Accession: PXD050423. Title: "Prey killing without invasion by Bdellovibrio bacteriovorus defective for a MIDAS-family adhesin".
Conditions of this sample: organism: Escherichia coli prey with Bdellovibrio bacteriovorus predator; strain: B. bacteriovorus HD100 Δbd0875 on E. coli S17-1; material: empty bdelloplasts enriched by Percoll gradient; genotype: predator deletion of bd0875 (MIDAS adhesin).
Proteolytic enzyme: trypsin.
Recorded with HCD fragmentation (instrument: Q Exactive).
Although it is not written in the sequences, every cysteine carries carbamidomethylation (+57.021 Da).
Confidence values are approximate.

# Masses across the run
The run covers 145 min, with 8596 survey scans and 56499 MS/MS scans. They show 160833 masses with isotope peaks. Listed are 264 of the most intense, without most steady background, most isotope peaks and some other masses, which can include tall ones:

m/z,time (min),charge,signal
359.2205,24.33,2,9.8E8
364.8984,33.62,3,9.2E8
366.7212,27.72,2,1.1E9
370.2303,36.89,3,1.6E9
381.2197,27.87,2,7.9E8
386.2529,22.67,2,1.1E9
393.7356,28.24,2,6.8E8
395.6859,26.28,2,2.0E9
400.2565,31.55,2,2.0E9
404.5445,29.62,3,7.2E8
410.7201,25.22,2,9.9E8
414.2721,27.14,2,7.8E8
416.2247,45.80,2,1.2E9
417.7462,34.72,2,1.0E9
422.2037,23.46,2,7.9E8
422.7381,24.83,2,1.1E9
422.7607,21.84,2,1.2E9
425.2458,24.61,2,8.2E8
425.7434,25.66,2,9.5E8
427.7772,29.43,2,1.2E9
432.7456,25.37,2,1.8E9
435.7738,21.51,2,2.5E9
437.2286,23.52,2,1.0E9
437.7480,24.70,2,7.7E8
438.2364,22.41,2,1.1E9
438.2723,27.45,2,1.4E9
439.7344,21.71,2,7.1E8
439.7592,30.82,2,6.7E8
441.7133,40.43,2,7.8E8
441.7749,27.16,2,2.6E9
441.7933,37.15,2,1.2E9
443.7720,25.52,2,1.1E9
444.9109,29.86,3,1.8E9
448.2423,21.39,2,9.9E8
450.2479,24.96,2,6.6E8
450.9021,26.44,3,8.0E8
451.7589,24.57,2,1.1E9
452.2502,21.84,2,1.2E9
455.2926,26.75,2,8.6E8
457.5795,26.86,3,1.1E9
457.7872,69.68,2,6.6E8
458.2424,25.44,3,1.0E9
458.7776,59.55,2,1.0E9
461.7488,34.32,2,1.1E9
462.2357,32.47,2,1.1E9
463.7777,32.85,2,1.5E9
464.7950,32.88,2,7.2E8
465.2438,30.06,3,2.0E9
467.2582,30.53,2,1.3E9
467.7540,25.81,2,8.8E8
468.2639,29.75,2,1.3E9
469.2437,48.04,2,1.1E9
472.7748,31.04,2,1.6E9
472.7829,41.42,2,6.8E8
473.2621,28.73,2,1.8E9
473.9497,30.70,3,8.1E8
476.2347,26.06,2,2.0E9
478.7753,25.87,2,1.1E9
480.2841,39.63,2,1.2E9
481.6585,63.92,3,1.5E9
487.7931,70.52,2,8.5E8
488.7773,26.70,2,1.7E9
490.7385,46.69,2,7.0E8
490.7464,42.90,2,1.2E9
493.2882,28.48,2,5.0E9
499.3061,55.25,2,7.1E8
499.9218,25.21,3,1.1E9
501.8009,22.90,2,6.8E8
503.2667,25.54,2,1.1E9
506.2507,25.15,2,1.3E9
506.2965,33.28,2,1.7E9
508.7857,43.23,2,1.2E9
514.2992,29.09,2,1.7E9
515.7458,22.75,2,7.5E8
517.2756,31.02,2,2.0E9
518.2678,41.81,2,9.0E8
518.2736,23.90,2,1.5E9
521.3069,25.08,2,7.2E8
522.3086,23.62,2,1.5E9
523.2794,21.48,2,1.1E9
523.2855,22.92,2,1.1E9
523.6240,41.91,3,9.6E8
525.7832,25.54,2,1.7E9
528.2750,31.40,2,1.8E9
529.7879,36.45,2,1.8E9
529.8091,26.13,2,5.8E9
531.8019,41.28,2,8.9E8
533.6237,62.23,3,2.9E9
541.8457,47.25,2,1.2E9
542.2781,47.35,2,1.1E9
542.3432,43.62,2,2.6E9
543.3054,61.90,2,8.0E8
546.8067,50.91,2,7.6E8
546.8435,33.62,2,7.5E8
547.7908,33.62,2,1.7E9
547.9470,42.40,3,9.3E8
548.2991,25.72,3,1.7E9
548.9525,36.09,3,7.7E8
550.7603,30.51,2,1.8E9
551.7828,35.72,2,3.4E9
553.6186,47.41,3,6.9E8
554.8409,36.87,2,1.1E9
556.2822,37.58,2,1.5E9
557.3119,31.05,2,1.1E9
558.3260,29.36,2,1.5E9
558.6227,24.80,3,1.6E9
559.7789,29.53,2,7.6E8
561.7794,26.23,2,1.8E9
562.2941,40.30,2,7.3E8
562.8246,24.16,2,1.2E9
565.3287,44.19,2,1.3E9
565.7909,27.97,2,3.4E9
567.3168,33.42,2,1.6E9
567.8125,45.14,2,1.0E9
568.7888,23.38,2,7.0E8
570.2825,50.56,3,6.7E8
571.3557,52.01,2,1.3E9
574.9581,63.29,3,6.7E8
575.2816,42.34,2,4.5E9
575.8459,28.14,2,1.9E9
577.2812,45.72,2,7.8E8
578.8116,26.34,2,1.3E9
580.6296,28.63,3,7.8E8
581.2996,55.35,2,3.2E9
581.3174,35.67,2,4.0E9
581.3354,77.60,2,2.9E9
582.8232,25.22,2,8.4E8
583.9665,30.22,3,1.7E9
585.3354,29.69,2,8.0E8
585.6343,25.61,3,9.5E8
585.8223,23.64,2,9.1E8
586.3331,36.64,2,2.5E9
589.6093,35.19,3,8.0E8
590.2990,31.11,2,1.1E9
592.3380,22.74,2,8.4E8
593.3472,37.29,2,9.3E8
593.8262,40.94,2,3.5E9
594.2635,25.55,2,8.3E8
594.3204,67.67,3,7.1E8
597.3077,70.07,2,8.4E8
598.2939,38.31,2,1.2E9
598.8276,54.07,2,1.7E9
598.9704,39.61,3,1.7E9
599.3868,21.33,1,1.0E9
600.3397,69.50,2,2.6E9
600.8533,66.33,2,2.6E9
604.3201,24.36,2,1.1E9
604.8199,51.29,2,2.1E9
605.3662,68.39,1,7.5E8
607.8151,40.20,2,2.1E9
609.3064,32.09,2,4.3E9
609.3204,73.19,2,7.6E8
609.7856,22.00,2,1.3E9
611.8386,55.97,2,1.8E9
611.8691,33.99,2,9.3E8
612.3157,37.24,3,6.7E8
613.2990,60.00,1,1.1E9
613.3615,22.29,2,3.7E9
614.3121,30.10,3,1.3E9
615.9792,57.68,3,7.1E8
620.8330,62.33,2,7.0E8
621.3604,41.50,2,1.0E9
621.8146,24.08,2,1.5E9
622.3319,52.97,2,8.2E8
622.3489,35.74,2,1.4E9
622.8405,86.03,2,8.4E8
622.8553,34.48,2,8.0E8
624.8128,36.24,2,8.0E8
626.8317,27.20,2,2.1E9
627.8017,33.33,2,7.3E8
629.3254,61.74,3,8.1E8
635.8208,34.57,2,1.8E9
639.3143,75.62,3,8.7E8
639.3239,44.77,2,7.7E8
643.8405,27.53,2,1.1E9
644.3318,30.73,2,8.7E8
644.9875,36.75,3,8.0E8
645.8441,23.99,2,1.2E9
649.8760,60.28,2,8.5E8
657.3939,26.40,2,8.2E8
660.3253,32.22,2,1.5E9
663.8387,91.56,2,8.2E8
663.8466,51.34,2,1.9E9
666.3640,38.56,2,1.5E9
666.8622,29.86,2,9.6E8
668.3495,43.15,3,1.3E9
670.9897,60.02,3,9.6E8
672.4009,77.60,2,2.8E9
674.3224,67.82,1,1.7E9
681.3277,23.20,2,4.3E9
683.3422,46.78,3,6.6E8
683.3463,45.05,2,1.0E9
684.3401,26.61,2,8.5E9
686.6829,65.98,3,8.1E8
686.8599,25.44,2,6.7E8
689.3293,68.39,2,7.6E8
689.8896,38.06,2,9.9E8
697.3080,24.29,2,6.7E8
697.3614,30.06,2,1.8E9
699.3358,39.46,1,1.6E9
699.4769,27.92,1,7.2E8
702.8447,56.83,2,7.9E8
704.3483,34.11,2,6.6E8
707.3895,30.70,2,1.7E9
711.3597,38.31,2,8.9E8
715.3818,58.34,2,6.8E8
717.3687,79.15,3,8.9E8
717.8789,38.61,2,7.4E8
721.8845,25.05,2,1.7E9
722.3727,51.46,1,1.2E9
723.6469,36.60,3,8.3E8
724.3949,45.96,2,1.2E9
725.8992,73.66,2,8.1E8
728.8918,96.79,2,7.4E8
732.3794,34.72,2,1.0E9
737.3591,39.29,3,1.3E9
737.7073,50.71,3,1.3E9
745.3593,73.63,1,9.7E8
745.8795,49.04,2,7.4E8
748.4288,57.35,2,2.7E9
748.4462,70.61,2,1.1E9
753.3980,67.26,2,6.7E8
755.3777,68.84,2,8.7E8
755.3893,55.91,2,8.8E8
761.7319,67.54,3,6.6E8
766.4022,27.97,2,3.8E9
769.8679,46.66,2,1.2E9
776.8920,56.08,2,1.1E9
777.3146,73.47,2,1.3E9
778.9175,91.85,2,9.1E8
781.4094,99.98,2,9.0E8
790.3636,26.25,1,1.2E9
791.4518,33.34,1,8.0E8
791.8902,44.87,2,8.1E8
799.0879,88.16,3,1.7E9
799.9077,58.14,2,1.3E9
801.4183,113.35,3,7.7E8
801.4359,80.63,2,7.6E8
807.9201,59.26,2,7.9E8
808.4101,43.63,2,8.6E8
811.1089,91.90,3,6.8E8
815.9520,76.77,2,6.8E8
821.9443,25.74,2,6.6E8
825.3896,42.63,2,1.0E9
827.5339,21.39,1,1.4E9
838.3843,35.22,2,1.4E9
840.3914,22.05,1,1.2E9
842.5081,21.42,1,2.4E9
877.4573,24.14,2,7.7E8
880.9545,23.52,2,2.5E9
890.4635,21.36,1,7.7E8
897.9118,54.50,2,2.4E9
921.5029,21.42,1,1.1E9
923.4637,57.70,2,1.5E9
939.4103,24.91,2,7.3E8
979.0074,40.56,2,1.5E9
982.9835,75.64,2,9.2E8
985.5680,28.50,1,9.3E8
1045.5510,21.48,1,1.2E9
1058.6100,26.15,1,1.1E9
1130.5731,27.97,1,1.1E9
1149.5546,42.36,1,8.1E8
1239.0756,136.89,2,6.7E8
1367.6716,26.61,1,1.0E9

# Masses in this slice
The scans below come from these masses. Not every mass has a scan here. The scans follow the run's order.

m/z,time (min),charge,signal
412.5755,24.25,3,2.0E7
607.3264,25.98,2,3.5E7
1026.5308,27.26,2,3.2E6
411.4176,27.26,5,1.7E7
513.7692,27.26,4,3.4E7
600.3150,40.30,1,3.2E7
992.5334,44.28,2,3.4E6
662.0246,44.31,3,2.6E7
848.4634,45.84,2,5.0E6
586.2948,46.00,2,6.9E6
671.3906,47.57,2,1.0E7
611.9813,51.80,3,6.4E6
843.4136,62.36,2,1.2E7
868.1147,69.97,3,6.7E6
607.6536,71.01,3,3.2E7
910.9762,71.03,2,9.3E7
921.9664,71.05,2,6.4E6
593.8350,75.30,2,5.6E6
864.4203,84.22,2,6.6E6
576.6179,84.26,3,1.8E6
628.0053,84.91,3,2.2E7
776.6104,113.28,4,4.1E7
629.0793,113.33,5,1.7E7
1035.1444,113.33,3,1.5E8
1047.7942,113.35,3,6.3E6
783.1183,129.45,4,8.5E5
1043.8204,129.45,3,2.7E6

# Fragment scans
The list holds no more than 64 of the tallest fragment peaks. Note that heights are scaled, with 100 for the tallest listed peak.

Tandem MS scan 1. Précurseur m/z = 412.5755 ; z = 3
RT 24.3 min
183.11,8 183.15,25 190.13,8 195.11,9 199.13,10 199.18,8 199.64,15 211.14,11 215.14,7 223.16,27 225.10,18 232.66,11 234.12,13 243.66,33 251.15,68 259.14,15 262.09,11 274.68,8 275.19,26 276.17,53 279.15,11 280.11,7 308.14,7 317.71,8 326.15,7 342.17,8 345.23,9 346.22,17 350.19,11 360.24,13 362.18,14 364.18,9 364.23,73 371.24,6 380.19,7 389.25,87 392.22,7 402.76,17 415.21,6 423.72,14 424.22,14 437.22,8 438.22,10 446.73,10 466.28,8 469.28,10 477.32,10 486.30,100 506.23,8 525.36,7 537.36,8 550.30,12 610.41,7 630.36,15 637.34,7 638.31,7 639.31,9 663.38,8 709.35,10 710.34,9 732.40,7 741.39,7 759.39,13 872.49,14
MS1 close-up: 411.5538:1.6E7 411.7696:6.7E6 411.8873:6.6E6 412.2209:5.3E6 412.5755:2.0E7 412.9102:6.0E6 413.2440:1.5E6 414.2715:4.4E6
Sequence: IIHLEGSPLTR - 90%; IHILEGSPLTR - 5%
Two adjacent residues could be the other way round.
Fragment assignments, taking the likeliest candidate:
* 183.15 = internal PL-CO
* 199.18 = a2+
* 211.14 = internal PL
* 215.14 = internal LT
* 223.16 = internal IH-CO
* 243.66 = y4++
* 251.15 = internal IH
* 259.14 = y2-NH3+
* 276.17 = y2+
* 346.22 = b3-H2O+
* 362.18 = internal HLE-H2O
* 364.23 = b3+
* 371.24 = y3-H2O+
* 380.19 = internal HLE
* 389.25 = y3+
* 437.22 = internal HLEG
* 469.28 = y4-NH3+
* 477.32 = b4+
* 486.30 = y4+
* 630.36 = y6+
* 663.38 = b6+
* 732.40 = b7-H2O+
* 741.39 = y7-H2O+
* 759.39 = y7+
* 872.49 = y8+

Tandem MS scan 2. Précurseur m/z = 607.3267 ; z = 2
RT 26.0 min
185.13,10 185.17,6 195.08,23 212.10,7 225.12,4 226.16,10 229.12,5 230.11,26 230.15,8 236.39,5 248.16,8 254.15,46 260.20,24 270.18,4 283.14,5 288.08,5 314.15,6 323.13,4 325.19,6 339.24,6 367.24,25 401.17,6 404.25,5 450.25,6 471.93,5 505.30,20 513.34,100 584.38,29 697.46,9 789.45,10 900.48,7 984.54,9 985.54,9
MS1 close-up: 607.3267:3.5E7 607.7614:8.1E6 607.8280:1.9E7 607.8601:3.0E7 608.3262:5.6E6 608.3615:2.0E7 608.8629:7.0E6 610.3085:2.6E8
Sequence: TQGDDLAPGVLK - 90%
Fragment assignments:
* 185.13 = internal LA
* 212.10 = b2-H2O+
* 229.12 = internal DL
* 230.11 = b2+
* 254.15 = internal PGV
* 260.20 = y2+
* 270.18 = internal GVL
* 288.08 = internal GDD
* 325.19 = internal APGV
* 367.24 = internal PGVL
* 401.17 = internal GDDL
* 513.34 = y5+
* 584.38 = y6+
* 697.46 = y7+
* 984.54 = y10+
* 985.54 = y10+ isotope

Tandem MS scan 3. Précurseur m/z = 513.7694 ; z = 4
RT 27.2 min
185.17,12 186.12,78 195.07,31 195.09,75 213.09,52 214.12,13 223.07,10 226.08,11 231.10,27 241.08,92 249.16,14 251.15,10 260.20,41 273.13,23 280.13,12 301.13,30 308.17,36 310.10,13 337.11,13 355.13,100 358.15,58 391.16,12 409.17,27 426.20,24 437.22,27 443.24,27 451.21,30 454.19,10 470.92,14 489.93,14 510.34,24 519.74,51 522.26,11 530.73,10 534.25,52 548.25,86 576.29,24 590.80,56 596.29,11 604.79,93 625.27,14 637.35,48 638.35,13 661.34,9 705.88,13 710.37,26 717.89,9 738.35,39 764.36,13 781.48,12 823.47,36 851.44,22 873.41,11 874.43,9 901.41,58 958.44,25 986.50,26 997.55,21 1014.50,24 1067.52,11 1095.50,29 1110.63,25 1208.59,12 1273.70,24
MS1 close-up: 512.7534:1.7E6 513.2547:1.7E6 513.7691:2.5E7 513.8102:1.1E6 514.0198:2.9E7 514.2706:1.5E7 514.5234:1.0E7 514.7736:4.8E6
Sequence: EENVIGHYITDRDHIIK - 99%
Fragment assignments:
* 231.10 = a2+
* 241.08 = b2-H2O+
* 260.20 = y2+
* 308.17 = internal IGH
* 355.13 = b3-H2O+
* 358.15 = internal GHY
* 454.19 = b4-H2O+
* 470.92 = y11+++
* 489.93 = y12+++
* 510.34 = y4+
* 519.74 = b9-NH3++
* 637.35 = y10++
* 705.88 = y11++
* 781.48 = y6+
* 997.55 = y8+
* 1110.63 = y9+
* 1273.70 = y10+

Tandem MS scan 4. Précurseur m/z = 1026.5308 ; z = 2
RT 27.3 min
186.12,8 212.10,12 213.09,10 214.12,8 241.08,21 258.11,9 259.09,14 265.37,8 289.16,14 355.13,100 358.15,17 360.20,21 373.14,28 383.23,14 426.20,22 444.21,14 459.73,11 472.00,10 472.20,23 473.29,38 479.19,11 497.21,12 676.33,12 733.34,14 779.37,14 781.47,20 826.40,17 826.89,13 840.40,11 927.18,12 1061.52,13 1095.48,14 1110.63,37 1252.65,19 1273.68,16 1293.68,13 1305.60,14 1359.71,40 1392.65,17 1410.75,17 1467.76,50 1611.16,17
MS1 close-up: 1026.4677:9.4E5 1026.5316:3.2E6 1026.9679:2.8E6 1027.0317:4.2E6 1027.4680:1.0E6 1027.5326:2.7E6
Same neutral mass as scan 3, at another charge and at about the same time. Shared peaks include scan 3's y6+, y9+ and y10+.
Sequence: EENVIGHYITDRDHIIK - 99%
Fragment assignments:
* 186.12 = internal NV-CO
* 214.12 = internal NV
* 241.08 = b2-H2O+
* 259.09 = b2+
* 355.13 = b3-H2O+
* 358.15 = internal GHY
* 373.14 = b3+
* 444.21 = a4+
* 472.20 = b4+
* 779.37 = b7+
* 781.47 = y6+
* 840.40 = b14++
* 1110.63 = y9+
* 1273.68 = y10+
* 1410.75 = y11+
* 1467.76 = y12+

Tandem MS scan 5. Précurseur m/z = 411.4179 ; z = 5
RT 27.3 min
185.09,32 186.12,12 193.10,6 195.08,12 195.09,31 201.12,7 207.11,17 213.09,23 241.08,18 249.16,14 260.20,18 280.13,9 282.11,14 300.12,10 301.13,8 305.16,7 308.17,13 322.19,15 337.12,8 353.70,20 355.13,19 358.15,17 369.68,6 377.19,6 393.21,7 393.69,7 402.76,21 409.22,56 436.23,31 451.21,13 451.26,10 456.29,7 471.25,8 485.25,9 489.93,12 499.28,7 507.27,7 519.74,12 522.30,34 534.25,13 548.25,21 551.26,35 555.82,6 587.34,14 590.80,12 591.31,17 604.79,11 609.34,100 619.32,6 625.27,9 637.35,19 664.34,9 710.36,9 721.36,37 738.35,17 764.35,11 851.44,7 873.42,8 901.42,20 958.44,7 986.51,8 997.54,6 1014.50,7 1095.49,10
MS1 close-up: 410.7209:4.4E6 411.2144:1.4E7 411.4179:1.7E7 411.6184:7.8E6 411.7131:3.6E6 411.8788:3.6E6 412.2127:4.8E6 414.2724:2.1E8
Sequence: EENVIGHYITDRDHIIK via the M+1 peak - 90%
Fragment assignments:
* 241.08 = b2-H2O+
* 260.20 = y2+
* 355.13 = b3-H2O+
* 489.93 = y12+++
* 499.28 = y8++
* 555.82 = y9++
* 637.35 = y10++
* 997.54 = y8+

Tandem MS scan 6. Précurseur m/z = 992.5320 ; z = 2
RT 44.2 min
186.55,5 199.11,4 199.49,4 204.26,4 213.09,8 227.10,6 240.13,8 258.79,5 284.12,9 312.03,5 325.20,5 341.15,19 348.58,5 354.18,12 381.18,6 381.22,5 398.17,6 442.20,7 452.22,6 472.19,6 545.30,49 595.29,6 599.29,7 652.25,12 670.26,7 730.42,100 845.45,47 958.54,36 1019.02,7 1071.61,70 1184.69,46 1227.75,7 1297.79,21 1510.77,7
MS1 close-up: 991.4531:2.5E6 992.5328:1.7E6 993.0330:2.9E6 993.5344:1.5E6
Sequence: GMGPENTLILIDGKPVSSR - 90%
Fragment assignments:
* 199.11 = internal PE-CO
* 227.10 = internal PE
* 284.12 = internal GPE
* 341.15 = internal PEN
* 398.17 = internal GPEN
* 442.20 = internal PENT
* 472.19 = b5+
* 545.30 = y5+
* 670.26 = b7-NH3+
* 730.42 = y7+
* 845.45 = y8+
* 958.54 = y9+
* 1071.61 = y10+
* 1184.69 = y11+
* 1297.79 = y12+

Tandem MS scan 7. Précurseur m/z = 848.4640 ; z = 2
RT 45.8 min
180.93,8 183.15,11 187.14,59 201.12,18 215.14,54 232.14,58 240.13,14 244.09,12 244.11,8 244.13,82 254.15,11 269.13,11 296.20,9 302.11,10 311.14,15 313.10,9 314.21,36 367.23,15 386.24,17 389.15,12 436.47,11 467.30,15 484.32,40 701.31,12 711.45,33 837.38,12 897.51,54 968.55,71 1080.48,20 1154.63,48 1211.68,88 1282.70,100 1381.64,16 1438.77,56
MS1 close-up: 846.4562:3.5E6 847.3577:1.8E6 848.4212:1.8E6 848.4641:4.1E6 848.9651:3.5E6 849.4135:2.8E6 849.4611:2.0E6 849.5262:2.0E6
Sequence: KEGVAGWAGENLPLVR - 90%
Fragment assignments:
* 240.13 = b2-H2O+
* 244.09 = internal EN
* 244.11 = internal GW
* 467.30 = y4-NH3+
* 484.32 = y4+
* 711.45 = y6+
* 897.51 = y8+
* 968.55 = y9+
* 1154.63 = y10+
* 1282.70 = y12+
* 1438.77 = y14+

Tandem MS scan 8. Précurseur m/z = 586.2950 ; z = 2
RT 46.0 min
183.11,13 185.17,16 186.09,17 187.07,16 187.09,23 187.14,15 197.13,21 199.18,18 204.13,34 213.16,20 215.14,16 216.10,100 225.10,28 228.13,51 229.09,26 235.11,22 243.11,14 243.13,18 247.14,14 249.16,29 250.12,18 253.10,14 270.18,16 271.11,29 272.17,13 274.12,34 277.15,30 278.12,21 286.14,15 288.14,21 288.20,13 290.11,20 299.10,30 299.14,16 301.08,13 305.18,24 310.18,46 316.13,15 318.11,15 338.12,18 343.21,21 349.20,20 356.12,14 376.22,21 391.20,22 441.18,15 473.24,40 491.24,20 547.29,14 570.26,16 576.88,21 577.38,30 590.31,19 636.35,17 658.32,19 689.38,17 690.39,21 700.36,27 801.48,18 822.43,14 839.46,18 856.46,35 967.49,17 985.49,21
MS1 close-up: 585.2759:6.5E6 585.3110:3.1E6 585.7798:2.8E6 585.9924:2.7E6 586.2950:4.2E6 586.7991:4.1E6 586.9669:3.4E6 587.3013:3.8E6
Sequence: WEGVLNYYK - 99%
Fragment assignments:
* 288.14 = a2+
* 310.18 = y2+
* 316.13 = b2+
* 473.24 = y3+
* 570.26 = y4-NH3+
* 700.36 = y5+
* 856.46 = y7+
* 967.49 = y8-H2O+
* 985.49 = y8+

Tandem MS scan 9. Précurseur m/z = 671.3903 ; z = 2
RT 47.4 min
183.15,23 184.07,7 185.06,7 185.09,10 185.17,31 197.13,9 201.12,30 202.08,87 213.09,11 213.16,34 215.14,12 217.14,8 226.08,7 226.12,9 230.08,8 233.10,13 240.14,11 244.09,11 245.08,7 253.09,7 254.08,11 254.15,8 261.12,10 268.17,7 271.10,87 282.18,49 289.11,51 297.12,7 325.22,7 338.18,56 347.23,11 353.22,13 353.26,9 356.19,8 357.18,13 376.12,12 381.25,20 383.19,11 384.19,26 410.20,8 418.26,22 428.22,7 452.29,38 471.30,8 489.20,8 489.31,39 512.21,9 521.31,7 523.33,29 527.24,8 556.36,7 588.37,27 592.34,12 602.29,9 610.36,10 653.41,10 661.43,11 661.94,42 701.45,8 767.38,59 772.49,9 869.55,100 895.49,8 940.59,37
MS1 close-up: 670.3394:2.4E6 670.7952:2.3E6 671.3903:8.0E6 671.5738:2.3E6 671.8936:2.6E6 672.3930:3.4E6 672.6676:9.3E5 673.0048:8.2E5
Sequence: SNSLAPAIVAASIK - 99%
Fragment assignments:
* 184.07 = b2-H2O+
* 185.06 = b2-NH3+
* 185.17 = internal IV-CO
* 201.12 = internal SL
* 202.08 = b2+
* 213.16 = internal IV
* 240.14 = internal APA
* 261.12 = a3+
* 271.10 = b3-H2O+
* 282.18 = internal LAP
* 289.11 = b3+
* 347.23 = y3+
* 353.22 = internal LAPA
* 381.25 = internal PAIV
* 384.19 = b4-H2O+
* 418.26 = y4+
* 452.29 = internal PAIVA
* 471.30 = y5-H2O+
* 489.31 = y5+
* 523.33 = internal PAIVAA
* 588.37 = y6+
* 701.45 = y7+
* 772.49 = y8+
* 869.55 = y9+
* 940.59 = y10+

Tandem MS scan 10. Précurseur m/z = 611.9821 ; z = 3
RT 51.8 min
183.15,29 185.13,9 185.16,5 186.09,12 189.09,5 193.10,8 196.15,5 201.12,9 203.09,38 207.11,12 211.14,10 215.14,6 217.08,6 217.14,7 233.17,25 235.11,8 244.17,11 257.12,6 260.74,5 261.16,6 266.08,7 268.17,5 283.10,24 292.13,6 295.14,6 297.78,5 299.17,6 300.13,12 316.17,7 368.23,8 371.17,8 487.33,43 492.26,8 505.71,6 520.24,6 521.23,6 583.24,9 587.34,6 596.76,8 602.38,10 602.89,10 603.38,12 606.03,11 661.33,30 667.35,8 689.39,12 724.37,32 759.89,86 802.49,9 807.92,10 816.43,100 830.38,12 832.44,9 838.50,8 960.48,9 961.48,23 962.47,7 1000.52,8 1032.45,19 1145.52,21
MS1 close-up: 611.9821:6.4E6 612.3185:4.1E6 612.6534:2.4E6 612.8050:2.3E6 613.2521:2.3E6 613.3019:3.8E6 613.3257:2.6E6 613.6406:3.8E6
Sequence: AMLANMRDELSDALKR - 90%
Fragment assignments:
* 185.13 = internal LA
* 186.09 = internal AN
* 201.12 = internal LS
* 203.09 = b2+
* 244.17 = y4++
* 299.17 = internal LAN
* 316.17 = b3+
* 487.33 = y4+
* 667.35 = y11++
* 689.39 = y6+
* 724.37 = y12++
* 759.89 = y13++
* 807.92 = y14-NH3++
* 816.43 = y14++
* 1032.45 = b9+

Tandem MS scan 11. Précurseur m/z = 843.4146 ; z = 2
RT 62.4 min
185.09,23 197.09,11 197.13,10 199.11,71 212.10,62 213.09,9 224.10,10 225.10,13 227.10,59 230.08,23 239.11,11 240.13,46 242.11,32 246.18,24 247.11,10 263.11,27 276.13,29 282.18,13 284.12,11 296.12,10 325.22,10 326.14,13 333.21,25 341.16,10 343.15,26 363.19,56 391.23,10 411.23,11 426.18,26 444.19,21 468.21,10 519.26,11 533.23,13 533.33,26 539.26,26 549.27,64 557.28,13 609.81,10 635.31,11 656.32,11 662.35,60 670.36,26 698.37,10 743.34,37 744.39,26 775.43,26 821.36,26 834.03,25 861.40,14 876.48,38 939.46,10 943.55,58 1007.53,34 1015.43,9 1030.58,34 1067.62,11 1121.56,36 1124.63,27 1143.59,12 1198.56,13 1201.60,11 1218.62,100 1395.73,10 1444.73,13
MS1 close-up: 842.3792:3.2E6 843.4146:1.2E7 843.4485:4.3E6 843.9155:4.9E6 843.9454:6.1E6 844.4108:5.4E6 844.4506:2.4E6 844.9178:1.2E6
Sequence: GPSPEPNMTILWSEK - 99%
Fragment assignments:
* 224.10 = b3-H2O+
* 242.11 = b3+
* 343.15 = internal PNM
* 363.19 = y3+
* 444.19 = internal PNMT
* 468.21 = b5+
* 549.27 = y4+
* 609.81 = y10++
* 662.35 = y5+
* 670.36 = internal PNMTIL
* 775.43 = y6+
* 876.48 = y7+
* 1007.53 = y8+
* 1121.56 = y9+
* 1201.60 = y10-NH3+
* 1218.62 = y10+
* 1444.73 = y12+

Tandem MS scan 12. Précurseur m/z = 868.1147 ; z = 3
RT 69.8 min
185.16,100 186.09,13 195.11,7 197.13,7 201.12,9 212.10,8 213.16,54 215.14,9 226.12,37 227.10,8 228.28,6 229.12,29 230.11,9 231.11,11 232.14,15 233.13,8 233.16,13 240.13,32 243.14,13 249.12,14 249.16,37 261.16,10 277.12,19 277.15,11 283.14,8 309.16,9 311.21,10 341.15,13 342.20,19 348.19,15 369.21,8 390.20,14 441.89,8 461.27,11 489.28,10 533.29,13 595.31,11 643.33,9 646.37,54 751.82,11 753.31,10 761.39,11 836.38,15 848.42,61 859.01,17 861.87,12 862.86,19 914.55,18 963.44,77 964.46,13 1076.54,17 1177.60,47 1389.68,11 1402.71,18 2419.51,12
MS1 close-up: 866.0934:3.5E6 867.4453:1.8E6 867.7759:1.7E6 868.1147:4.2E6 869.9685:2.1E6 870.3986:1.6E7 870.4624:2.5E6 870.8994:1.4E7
Sequence: IVEFIEKPDQPQTLDSDIMAVGR via the M+1 peak - 65%; IVEFIEKPDEPQTLDSDLMAVGR - 25%
Different peptides fit this precursor.
Fragment assignments, taking the likeliest candidate:
* 185.16 = a2+
* 197.13 = internal TL-H2O
* 201.12 = internal VE-CO
* 212.10 = internal QT-H2O
* 213.16 = b2+
* 215.14 = internal TL
* 226.12 = internal QP
* 229.12 = internal VE
* 230.11 = internal QT
* 232.14 = y2+
* 233.16 = internal FI-CO
* 243.14 = internal IE
* 249.12 = internal EF-CO
* 261.16 = internal FI
* 277.12 = internal EF
* 341.15 = internal PDQ
* 342.20 = b3+
* 390.20 = internal EFI
* 461.27 = a4+
* 489.28 = b4+
* 533.29 = y5+
* 646.37 = y6+
* 761.39 = y7+
* 848.42 = y8+
* 963.44 = y9+
* 1076.54 = y10+
* 1177.60 = y11+
* 1402.71 = y13+

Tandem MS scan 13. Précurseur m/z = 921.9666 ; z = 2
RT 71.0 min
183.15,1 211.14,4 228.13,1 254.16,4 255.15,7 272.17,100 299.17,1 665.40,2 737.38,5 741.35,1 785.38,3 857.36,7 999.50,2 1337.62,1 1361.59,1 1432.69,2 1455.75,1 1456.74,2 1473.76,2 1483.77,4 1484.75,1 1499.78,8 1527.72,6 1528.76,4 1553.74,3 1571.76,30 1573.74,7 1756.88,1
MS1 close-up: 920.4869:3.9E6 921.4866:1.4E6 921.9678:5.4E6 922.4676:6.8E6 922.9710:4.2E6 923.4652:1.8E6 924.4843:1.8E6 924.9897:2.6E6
Sequence: LPIYLDYSATTPVDPR, carrying a sodium ion in place of a proton (+21.982 Da) at an undetermined site - 40%
Fragment assignments:
* 183.15 = a2+
* 211.14 = b2+
* 254.16 = y2-H2O+
* 255.15 = y2-NH3+
* 272.17 = y2+
* 737.38 = b6+
* 1456.74 = b13+
* 1553.74 = b14-H2O+
* 1571.76 = b14+

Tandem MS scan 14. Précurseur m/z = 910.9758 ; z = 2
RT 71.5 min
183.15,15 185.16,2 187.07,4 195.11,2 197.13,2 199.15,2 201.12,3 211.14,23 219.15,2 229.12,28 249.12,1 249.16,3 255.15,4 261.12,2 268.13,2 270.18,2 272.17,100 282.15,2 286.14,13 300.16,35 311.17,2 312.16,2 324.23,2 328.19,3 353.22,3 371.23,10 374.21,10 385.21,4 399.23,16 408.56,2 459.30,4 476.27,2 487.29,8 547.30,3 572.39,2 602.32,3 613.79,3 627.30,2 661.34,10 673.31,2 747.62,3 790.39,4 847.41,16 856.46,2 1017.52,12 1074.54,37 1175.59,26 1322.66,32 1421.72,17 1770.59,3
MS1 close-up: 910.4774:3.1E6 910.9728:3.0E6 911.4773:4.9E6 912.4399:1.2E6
Sequence: LDAVVFTGGIGENAAMVR via the M+1 peak - 90%
Fragment assignments:
* 187.07 = internal DA
* 199.15 = internal VV
* 201.12 = a2+
* 229.12 = b2+
* 249.12 = internal FT
* 270.18 = internal AVV
* 282.15 = b3-H2O+
* 286.14 = internal DAV
* 300.16 = b3+
* 371.23 = a4+
* 385.21 = internal DAVV
* 399.23 = b4+
* 476.27 = y4+
* 547.30 = y5+
* 661.34 = y6+
* 790.39 = y7+
* 847.41 = y8+
* 1017.52 = y10+
* 1074.54 = y11+
* 1175.59 = y12+
* 1322.66 = y13+
* 1421.72 = y14+

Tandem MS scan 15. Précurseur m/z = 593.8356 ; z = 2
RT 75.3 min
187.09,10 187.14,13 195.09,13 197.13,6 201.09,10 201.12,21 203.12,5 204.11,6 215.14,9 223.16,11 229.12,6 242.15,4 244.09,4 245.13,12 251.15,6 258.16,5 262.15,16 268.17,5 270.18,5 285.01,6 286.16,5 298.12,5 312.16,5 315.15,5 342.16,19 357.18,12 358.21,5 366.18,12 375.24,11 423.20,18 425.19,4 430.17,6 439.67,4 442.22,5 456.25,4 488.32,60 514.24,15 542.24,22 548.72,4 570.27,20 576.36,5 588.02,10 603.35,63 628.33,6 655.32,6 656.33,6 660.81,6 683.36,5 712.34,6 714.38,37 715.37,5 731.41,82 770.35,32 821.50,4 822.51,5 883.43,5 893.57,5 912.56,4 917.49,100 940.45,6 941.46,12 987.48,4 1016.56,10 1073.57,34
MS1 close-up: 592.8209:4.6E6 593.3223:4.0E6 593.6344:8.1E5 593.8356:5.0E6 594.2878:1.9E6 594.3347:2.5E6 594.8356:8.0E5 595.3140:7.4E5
Sequence: LGVWQDILSR - 99%
Fragment assignments:
* 201.12 = internal LS
* 229.12 = internal DI
* 244.09 = internal QD
* 245.13 = y2-NH3+
* 258.16 = internal VW-CO
* 262.15 = y2+
* 270.18 = b3+
* 286.16 = internal VW
* 315.15 = internal WQ
* 357.18 = internal QDI
* 358.21 = y3-NH3+
* 375.24 = y3+
* 430.17 = internal WQD
* 488.32 = y4+
* 603.35 = y5+
* 714.38 = y6-NH3+
* 731.41 = y6+
* 917.49 = y7+
* 1016.56 = y8+
* 1073.57 = y9+

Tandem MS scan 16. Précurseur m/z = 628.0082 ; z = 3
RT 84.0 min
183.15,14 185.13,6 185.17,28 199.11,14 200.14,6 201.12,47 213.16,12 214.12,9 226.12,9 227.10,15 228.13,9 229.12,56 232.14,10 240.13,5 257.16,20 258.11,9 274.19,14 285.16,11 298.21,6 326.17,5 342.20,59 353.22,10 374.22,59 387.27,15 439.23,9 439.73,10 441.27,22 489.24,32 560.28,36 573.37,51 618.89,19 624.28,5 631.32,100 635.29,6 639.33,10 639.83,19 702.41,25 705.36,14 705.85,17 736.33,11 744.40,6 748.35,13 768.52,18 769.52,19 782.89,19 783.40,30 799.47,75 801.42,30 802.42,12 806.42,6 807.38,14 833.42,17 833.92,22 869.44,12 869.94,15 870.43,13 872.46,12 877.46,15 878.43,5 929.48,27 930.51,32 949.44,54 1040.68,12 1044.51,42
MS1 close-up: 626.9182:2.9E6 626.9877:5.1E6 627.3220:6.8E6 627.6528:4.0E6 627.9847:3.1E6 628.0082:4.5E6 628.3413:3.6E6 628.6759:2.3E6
Sequence: DLIVIGGGIN(deam)GAGIAADAAGR - 99%
Fragment assignments:
* 185.13 = internal IA
* 185.17 = internal IV-CO
* 201.12 = a2+
* 213.16 = internal IV
* 228.13 = internal IGG
* 229.12 = b2+
* 232.14 = y2+
* 258.11 = internal AAD
* 285.16 = internal IGGG
* 342.20 = b3+
* 374.22 = y4+
* 441.27 = b4+
* 489.24 = y5+
* 560.28 = y6+
* 631.32 = y7+
* 744.40 = y8+
* 801.42 = y9+
* 872.46 = y10+
* 929.48 = y11+
* 1044.51 = y12+

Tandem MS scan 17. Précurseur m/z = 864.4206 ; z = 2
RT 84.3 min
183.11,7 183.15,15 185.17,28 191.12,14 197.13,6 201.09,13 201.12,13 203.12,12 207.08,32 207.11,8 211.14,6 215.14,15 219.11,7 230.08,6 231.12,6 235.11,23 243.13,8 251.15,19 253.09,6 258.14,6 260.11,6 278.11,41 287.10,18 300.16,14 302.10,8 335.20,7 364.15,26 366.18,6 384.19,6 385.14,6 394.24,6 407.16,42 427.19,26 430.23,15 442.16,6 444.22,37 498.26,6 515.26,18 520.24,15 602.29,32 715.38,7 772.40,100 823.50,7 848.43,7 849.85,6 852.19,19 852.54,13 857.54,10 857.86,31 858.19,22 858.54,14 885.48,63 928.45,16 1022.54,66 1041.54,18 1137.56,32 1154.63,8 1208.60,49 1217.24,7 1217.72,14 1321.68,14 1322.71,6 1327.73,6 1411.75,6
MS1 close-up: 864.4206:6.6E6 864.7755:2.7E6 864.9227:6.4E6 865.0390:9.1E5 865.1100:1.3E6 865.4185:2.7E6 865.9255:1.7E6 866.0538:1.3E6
Sequence: (carb)-YAEIADHLGLSAPGDR - 90%
Fragment assignments:
* 183.11 = internal LS-H2O
* 201.09 = internal AE
* 201.12 = internal LS
* 207.08 = b1+
* 215.14 = internal EI-CO
* 243.13 = internal EI
* 251.15 = internal HL
* 253.09 = internal DH
* 258.14 = internal GLS
* 260.11 = b2-H2O+
* 278.11 = b2+
* 300.16 = internal IAD
* 366.18 = internal DHL
* 407.16 = b3+
* 427.19 = y4-NH3+
* 444.22 = y4+
* 515.26 = y5+
* 520.24 = b4+
* 602.29 = y6+
* 715.38 = y7+
* 772.40 = y8+
* 885.48 = y9+
* 1022.54 = y10+
* 1137.56 = y11+
* 1208.60 = y12+
* 1321.68 = y13+

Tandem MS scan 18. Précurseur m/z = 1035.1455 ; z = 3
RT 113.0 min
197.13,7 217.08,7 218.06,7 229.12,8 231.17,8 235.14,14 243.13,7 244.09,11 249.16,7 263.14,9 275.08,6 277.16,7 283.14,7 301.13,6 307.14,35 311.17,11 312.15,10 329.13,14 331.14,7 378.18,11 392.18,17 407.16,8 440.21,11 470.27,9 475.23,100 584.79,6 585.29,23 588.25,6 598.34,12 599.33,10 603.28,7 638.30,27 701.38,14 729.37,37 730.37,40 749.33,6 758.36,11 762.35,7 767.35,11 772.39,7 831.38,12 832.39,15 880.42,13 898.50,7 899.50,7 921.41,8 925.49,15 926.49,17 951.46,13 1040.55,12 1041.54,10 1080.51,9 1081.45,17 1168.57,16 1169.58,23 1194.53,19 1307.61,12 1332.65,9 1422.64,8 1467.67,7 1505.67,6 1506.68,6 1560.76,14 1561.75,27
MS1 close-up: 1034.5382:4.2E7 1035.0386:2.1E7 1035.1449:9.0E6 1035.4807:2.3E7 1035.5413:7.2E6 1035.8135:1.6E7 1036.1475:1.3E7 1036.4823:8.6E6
Sequence: VAYDTAHYCLLDTLGCGLEALEYPACK - 99%
Fragment assignments:
* 275.08 = internal GCG
* 307.14 = y2+
* 329.13 = internal PAC
* 331.14 = internal LGC
* 378.18 = y3+
* 475.23 = y4+
* 603.28 = b6-H2O+
* 638.30 = y5+
* 749.33 = y6-H2O+
* 758.36 = b7+
* 762.35 = b13++
* 767.35 = y6+
* 832.39 = y15-H2O++
* 880.42 = y7+
* 921.41 = b8+
* 951.46 = y8+
* 1080.51 = y9+
* 1081.45 = b9+
* 1194.53 = b10+
* 1307.61 = b11+
* 1422.64 = b12+
* 1467.67 = y13+
* 1505.67 = b13-H2O+
* 1506.68 = b13-H2O+ isotope

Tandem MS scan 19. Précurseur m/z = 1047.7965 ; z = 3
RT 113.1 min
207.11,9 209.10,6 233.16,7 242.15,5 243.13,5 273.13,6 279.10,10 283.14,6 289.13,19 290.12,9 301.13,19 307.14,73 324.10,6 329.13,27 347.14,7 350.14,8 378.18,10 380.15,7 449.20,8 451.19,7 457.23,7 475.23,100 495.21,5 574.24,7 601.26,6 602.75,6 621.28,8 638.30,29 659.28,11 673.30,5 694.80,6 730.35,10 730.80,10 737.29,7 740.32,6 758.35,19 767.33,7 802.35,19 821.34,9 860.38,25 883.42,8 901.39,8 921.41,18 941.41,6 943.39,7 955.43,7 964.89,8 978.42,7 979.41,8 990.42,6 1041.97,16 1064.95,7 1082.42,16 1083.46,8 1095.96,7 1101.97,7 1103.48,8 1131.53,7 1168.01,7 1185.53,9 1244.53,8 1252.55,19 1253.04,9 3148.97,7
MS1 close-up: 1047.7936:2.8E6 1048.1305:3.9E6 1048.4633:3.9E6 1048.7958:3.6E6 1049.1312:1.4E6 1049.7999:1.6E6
Sequence: VAYDTAHYCLLDTLGCGLEALEYPACK with a calcium ion in place of two protons (+37.947 Da) (unlocalised) - 40%
Fragment assignments:
* 209.10 = internal AH
* 243.13 = internal LE
* 273.13 = internal HY-CO
* 279.10 = internal YD
* 289.13 = y2-H2O+
* 290.12 = y2-NH3+
* 301.13 = internal HY
* 307.14 = y2+
* 324.10 = internal YC
* 329.13 = internal PAC
* 350.14 = internal AYD
* 378.18 = y3+
* 380.15 = internal YDT
* 449.20 = b4+
* 457.23 = y4-H2O+
* 475.23 = y4+
* 574.24 = internal HYCL
* 621.28 = b6+
* 638.30 = y5+
* 730.35 = a7+
* 730.80 = b12++
* 758.35 = b7+
* 767.33 = y6+
* 921.41 = b8+
* 1095.96 = b19++
* 1101.97 = y19-H2O++
* 1252.55 = b22++

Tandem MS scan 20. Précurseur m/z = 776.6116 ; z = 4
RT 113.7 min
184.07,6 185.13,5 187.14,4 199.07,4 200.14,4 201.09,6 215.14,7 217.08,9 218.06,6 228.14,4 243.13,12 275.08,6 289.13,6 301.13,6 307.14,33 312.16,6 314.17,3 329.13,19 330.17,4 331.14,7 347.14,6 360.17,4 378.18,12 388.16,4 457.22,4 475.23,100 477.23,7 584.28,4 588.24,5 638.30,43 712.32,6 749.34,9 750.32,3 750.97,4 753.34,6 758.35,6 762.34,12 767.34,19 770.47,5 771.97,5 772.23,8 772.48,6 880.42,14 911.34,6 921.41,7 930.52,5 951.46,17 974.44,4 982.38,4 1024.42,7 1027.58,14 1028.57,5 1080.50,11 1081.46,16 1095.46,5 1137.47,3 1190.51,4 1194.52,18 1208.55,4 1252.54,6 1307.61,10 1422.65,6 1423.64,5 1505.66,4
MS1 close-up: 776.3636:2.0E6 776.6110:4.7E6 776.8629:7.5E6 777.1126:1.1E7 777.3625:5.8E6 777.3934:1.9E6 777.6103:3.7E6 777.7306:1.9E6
The same neutral mass as scan 18, in a different charge state. The peaks in common include that scan's y2+, y3+, y4+, y5+, y6+, y7+, y8+ and y9+.
Sequence: VAYDTAHYCLLDTLGCGLEALEYPACK - 99%
Fragment assignments:
* 185.13 = internal AL
* 187.14 = internal TL-CO
* 199.07 = internal DT-H2O
* 201.09 = internal EA
* 215.14 = internal TL
* 217.08 = internal DT
* 218.06 = internal GC
* 243.13 = internal LE
* 275.08 = internal GCG
* 289.13 = y2-H2O+
* 307.14 = y2+
* 312.16 = internal LDT-H2O
* 329.13 = internal PAC
* 330.17 = internal LDT
* 331.14 = internal LGC
* 360.17 = y3-H2O+
* 378.18 = y3+
* 388.16 = internal LGCG
* 457.22 = y4-H2O+
* 475.23 = y4+
* 477.23 = internal ALEY
* 638.30 = y5+
* 749.34 = y6-H2O+
* 753.34 = b13-H2O++
* 758.35 = b7+
* 762.34 = b13++
* 767.34 = y6+
* 880.42 = y7+
* 921.41 = b8+
* 951.46 = y8+
* 1080.50 = y9+
* 1194.52 = b10+
* 1307.61 = b11+
* 1505.66 = b13-H2O+

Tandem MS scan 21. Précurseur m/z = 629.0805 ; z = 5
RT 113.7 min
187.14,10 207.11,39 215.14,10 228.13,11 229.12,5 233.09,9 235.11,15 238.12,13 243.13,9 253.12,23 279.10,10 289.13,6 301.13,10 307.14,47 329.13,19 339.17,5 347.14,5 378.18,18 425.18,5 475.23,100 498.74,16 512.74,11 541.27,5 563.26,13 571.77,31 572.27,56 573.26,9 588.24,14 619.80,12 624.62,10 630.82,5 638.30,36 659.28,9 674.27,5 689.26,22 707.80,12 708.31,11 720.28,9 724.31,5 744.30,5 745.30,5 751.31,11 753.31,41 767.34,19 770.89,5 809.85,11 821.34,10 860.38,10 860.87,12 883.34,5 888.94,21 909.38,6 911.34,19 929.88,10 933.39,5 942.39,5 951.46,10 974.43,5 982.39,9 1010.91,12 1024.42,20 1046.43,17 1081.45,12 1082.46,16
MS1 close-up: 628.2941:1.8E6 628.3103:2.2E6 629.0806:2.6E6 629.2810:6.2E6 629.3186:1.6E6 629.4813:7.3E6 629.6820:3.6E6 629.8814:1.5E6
Sequence: VAYDTAHYCLLDTLGCGLEALEYPACK plus a calcium ion in place of two protons (+37.947 Da), site not determined - 40%
Fragment assignments:
* 238.12 = y4++
* 289.13 = y2-H2O+
* 307.14 = y2+
* 329.13 = internal PAC
* 378.18 = y3+
* 425.18 = internal DTAH
* 475.23 = y4+
* 638.30 = y5+
* 744.30 = y13-H2O++
* 753.31 = y13++
* 767.34 = y6+
* 809.85 = y14++
* 860.38 = y15++
* 909.38 = y16-NH3++
* 951.46 = y8+
* 974.43 = y17++
* 1081.45 = b9+
* 1082.46 = b9+ isotope

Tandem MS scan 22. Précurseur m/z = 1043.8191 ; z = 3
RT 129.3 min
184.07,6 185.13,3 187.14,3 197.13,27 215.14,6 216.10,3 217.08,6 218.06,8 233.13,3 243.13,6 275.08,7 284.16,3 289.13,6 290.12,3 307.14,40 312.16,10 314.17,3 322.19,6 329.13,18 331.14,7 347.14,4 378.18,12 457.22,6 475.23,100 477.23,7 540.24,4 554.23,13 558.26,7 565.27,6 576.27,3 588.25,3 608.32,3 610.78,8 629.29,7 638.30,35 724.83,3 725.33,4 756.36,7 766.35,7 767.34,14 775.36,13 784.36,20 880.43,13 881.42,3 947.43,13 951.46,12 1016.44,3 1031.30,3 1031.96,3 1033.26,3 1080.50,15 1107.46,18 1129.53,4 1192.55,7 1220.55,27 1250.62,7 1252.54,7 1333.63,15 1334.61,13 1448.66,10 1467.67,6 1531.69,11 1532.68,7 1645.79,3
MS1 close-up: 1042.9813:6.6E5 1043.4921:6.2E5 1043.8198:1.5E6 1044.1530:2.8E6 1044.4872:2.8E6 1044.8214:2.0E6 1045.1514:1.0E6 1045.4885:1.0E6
Compared with scan 20, the neutral mass is about 26.02 Da heavier. Shared peaks include that scan's y2+, y3+, y4+, y5+, y6+, y7+, y8+ and y9+. Shifted by that mass, divided by the ion's charge: that scan's b7+ to 784.36, b8+ to 947.43, b10+ to 1220.55, b11+ to 1333.63, b13++ to 775.36.
Sequence: (+26)-VAYDTAHYCLLDTLGCGLEALEYPACK - 85%
Fragment assignments:
* 185.13 = internal AL
* 187.14 = internal TL-CO
* 197.13 = b2+
* 215.14 = internal TL
* 217.08 = internal DT
* 218.06 = internal GC
* 243.13 = internal LE
* 275.08 = internal GCG
* 289.13 = y2-H2O+
* 290.12 = y2-NH3+
* 307.14 = y2+
* 314.17 = internal LEA
* 329.13 = internal PAC
* 331.14 = internal LGC
* 378.18 = y3+
* 457.22 = y4-H2O+
* 475.23 = y4+
* 554.23 = b9++
* 558.26 = b5-H2O+
* 576.27 = b5+
* 610.78 = b10++
* 629.29 = b6-H2O+
* 638.30 = y5+
* 724.83 = b12++
* 725.33 = y13-H2O++
* 767.34 = y6+
* 775.36 = b13++
* 784.36 = b7+
* 880.43 = y7+
* 947.43 = b8+
* 951.46 = y8+
* 1080.50 = y9+
* 1107.46 = b9+
* 1192.55 = a10+
* 1220.55 = b10+
* 1250.62 = y11+
* 1333.63 = b11+
* 1448.66 = b12+
* 1467.67 = y13+
* 1531.69 = b13-H2O+

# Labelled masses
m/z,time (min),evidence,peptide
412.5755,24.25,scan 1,IIHLEGSPLTR
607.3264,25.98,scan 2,TQGDDLAPGVLK
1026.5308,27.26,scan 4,EENVIGHYITDRDHIIK
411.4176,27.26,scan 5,EENVIGHYITDRDHIIK via the M+1 peak
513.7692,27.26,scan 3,EENVIGHYITDRDHIIK
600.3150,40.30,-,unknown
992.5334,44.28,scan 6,GMGPENTLILIDGKPVSSR
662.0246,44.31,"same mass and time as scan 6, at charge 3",GMGPENTLILIDGKPVSSR
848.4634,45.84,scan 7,KEGVAGWAGENLPLVR
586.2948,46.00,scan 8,WEGVLNYYK
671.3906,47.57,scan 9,SNSLAPAIVAASIK
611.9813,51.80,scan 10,AMLANMRDELSDALKR
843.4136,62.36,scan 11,GPSPEPNMTILWSEK
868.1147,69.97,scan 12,IVEFIEKPDQPQTLDSDIMAVGR via the M+1 peak (uncertain)
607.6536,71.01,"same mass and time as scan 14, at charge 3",LDAVVFTGGIGENAAMVR via the M+1 peak
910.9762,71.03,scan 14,LDAVVFTGGIGENAAMVR via the M+1 peak
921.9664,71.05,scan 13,"LPIYLDYSATTPVDPR and a sodium ion in place of a proton (+21.982 Da), position not fixed by the fragments (only a guess)"
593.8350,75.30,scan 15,LGVWQDILSR
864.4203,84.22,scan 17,(carb)-YAEIADHLGLSAPGDR
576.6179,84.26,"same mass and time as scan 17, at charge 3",(carb)-YAEIADHLGLSAPGDR
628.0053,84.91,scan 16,DLIVIGGGIN(deam)GAGIAADAAGR
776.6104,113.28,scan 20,VAYDTAHYCLLDTLGCGLEALEYPACK
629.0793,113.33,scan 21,VAYDTAHYCLLDTLGCGLEALEYPACK + a calcium ion in place of two protons (+37.947 Da) (site open) (only a guess)
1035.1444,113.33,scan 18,VAYDTAHYCLLDTLGCGLEALEYPACK
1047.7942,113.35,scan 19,"VAYDTAHYCLLDTLGCGLEALEYPACK plus a calcium ion in place of two protons (+37.947 Da), site not determined (only a guess)"
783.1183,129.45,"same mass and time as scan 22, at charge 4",(+26)-VAYDTAHYCLLDTLGCGLEALEYPACK
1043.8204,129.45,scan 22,(+26)-VAYDTAHYCLLDTLGCGLEALEYPACK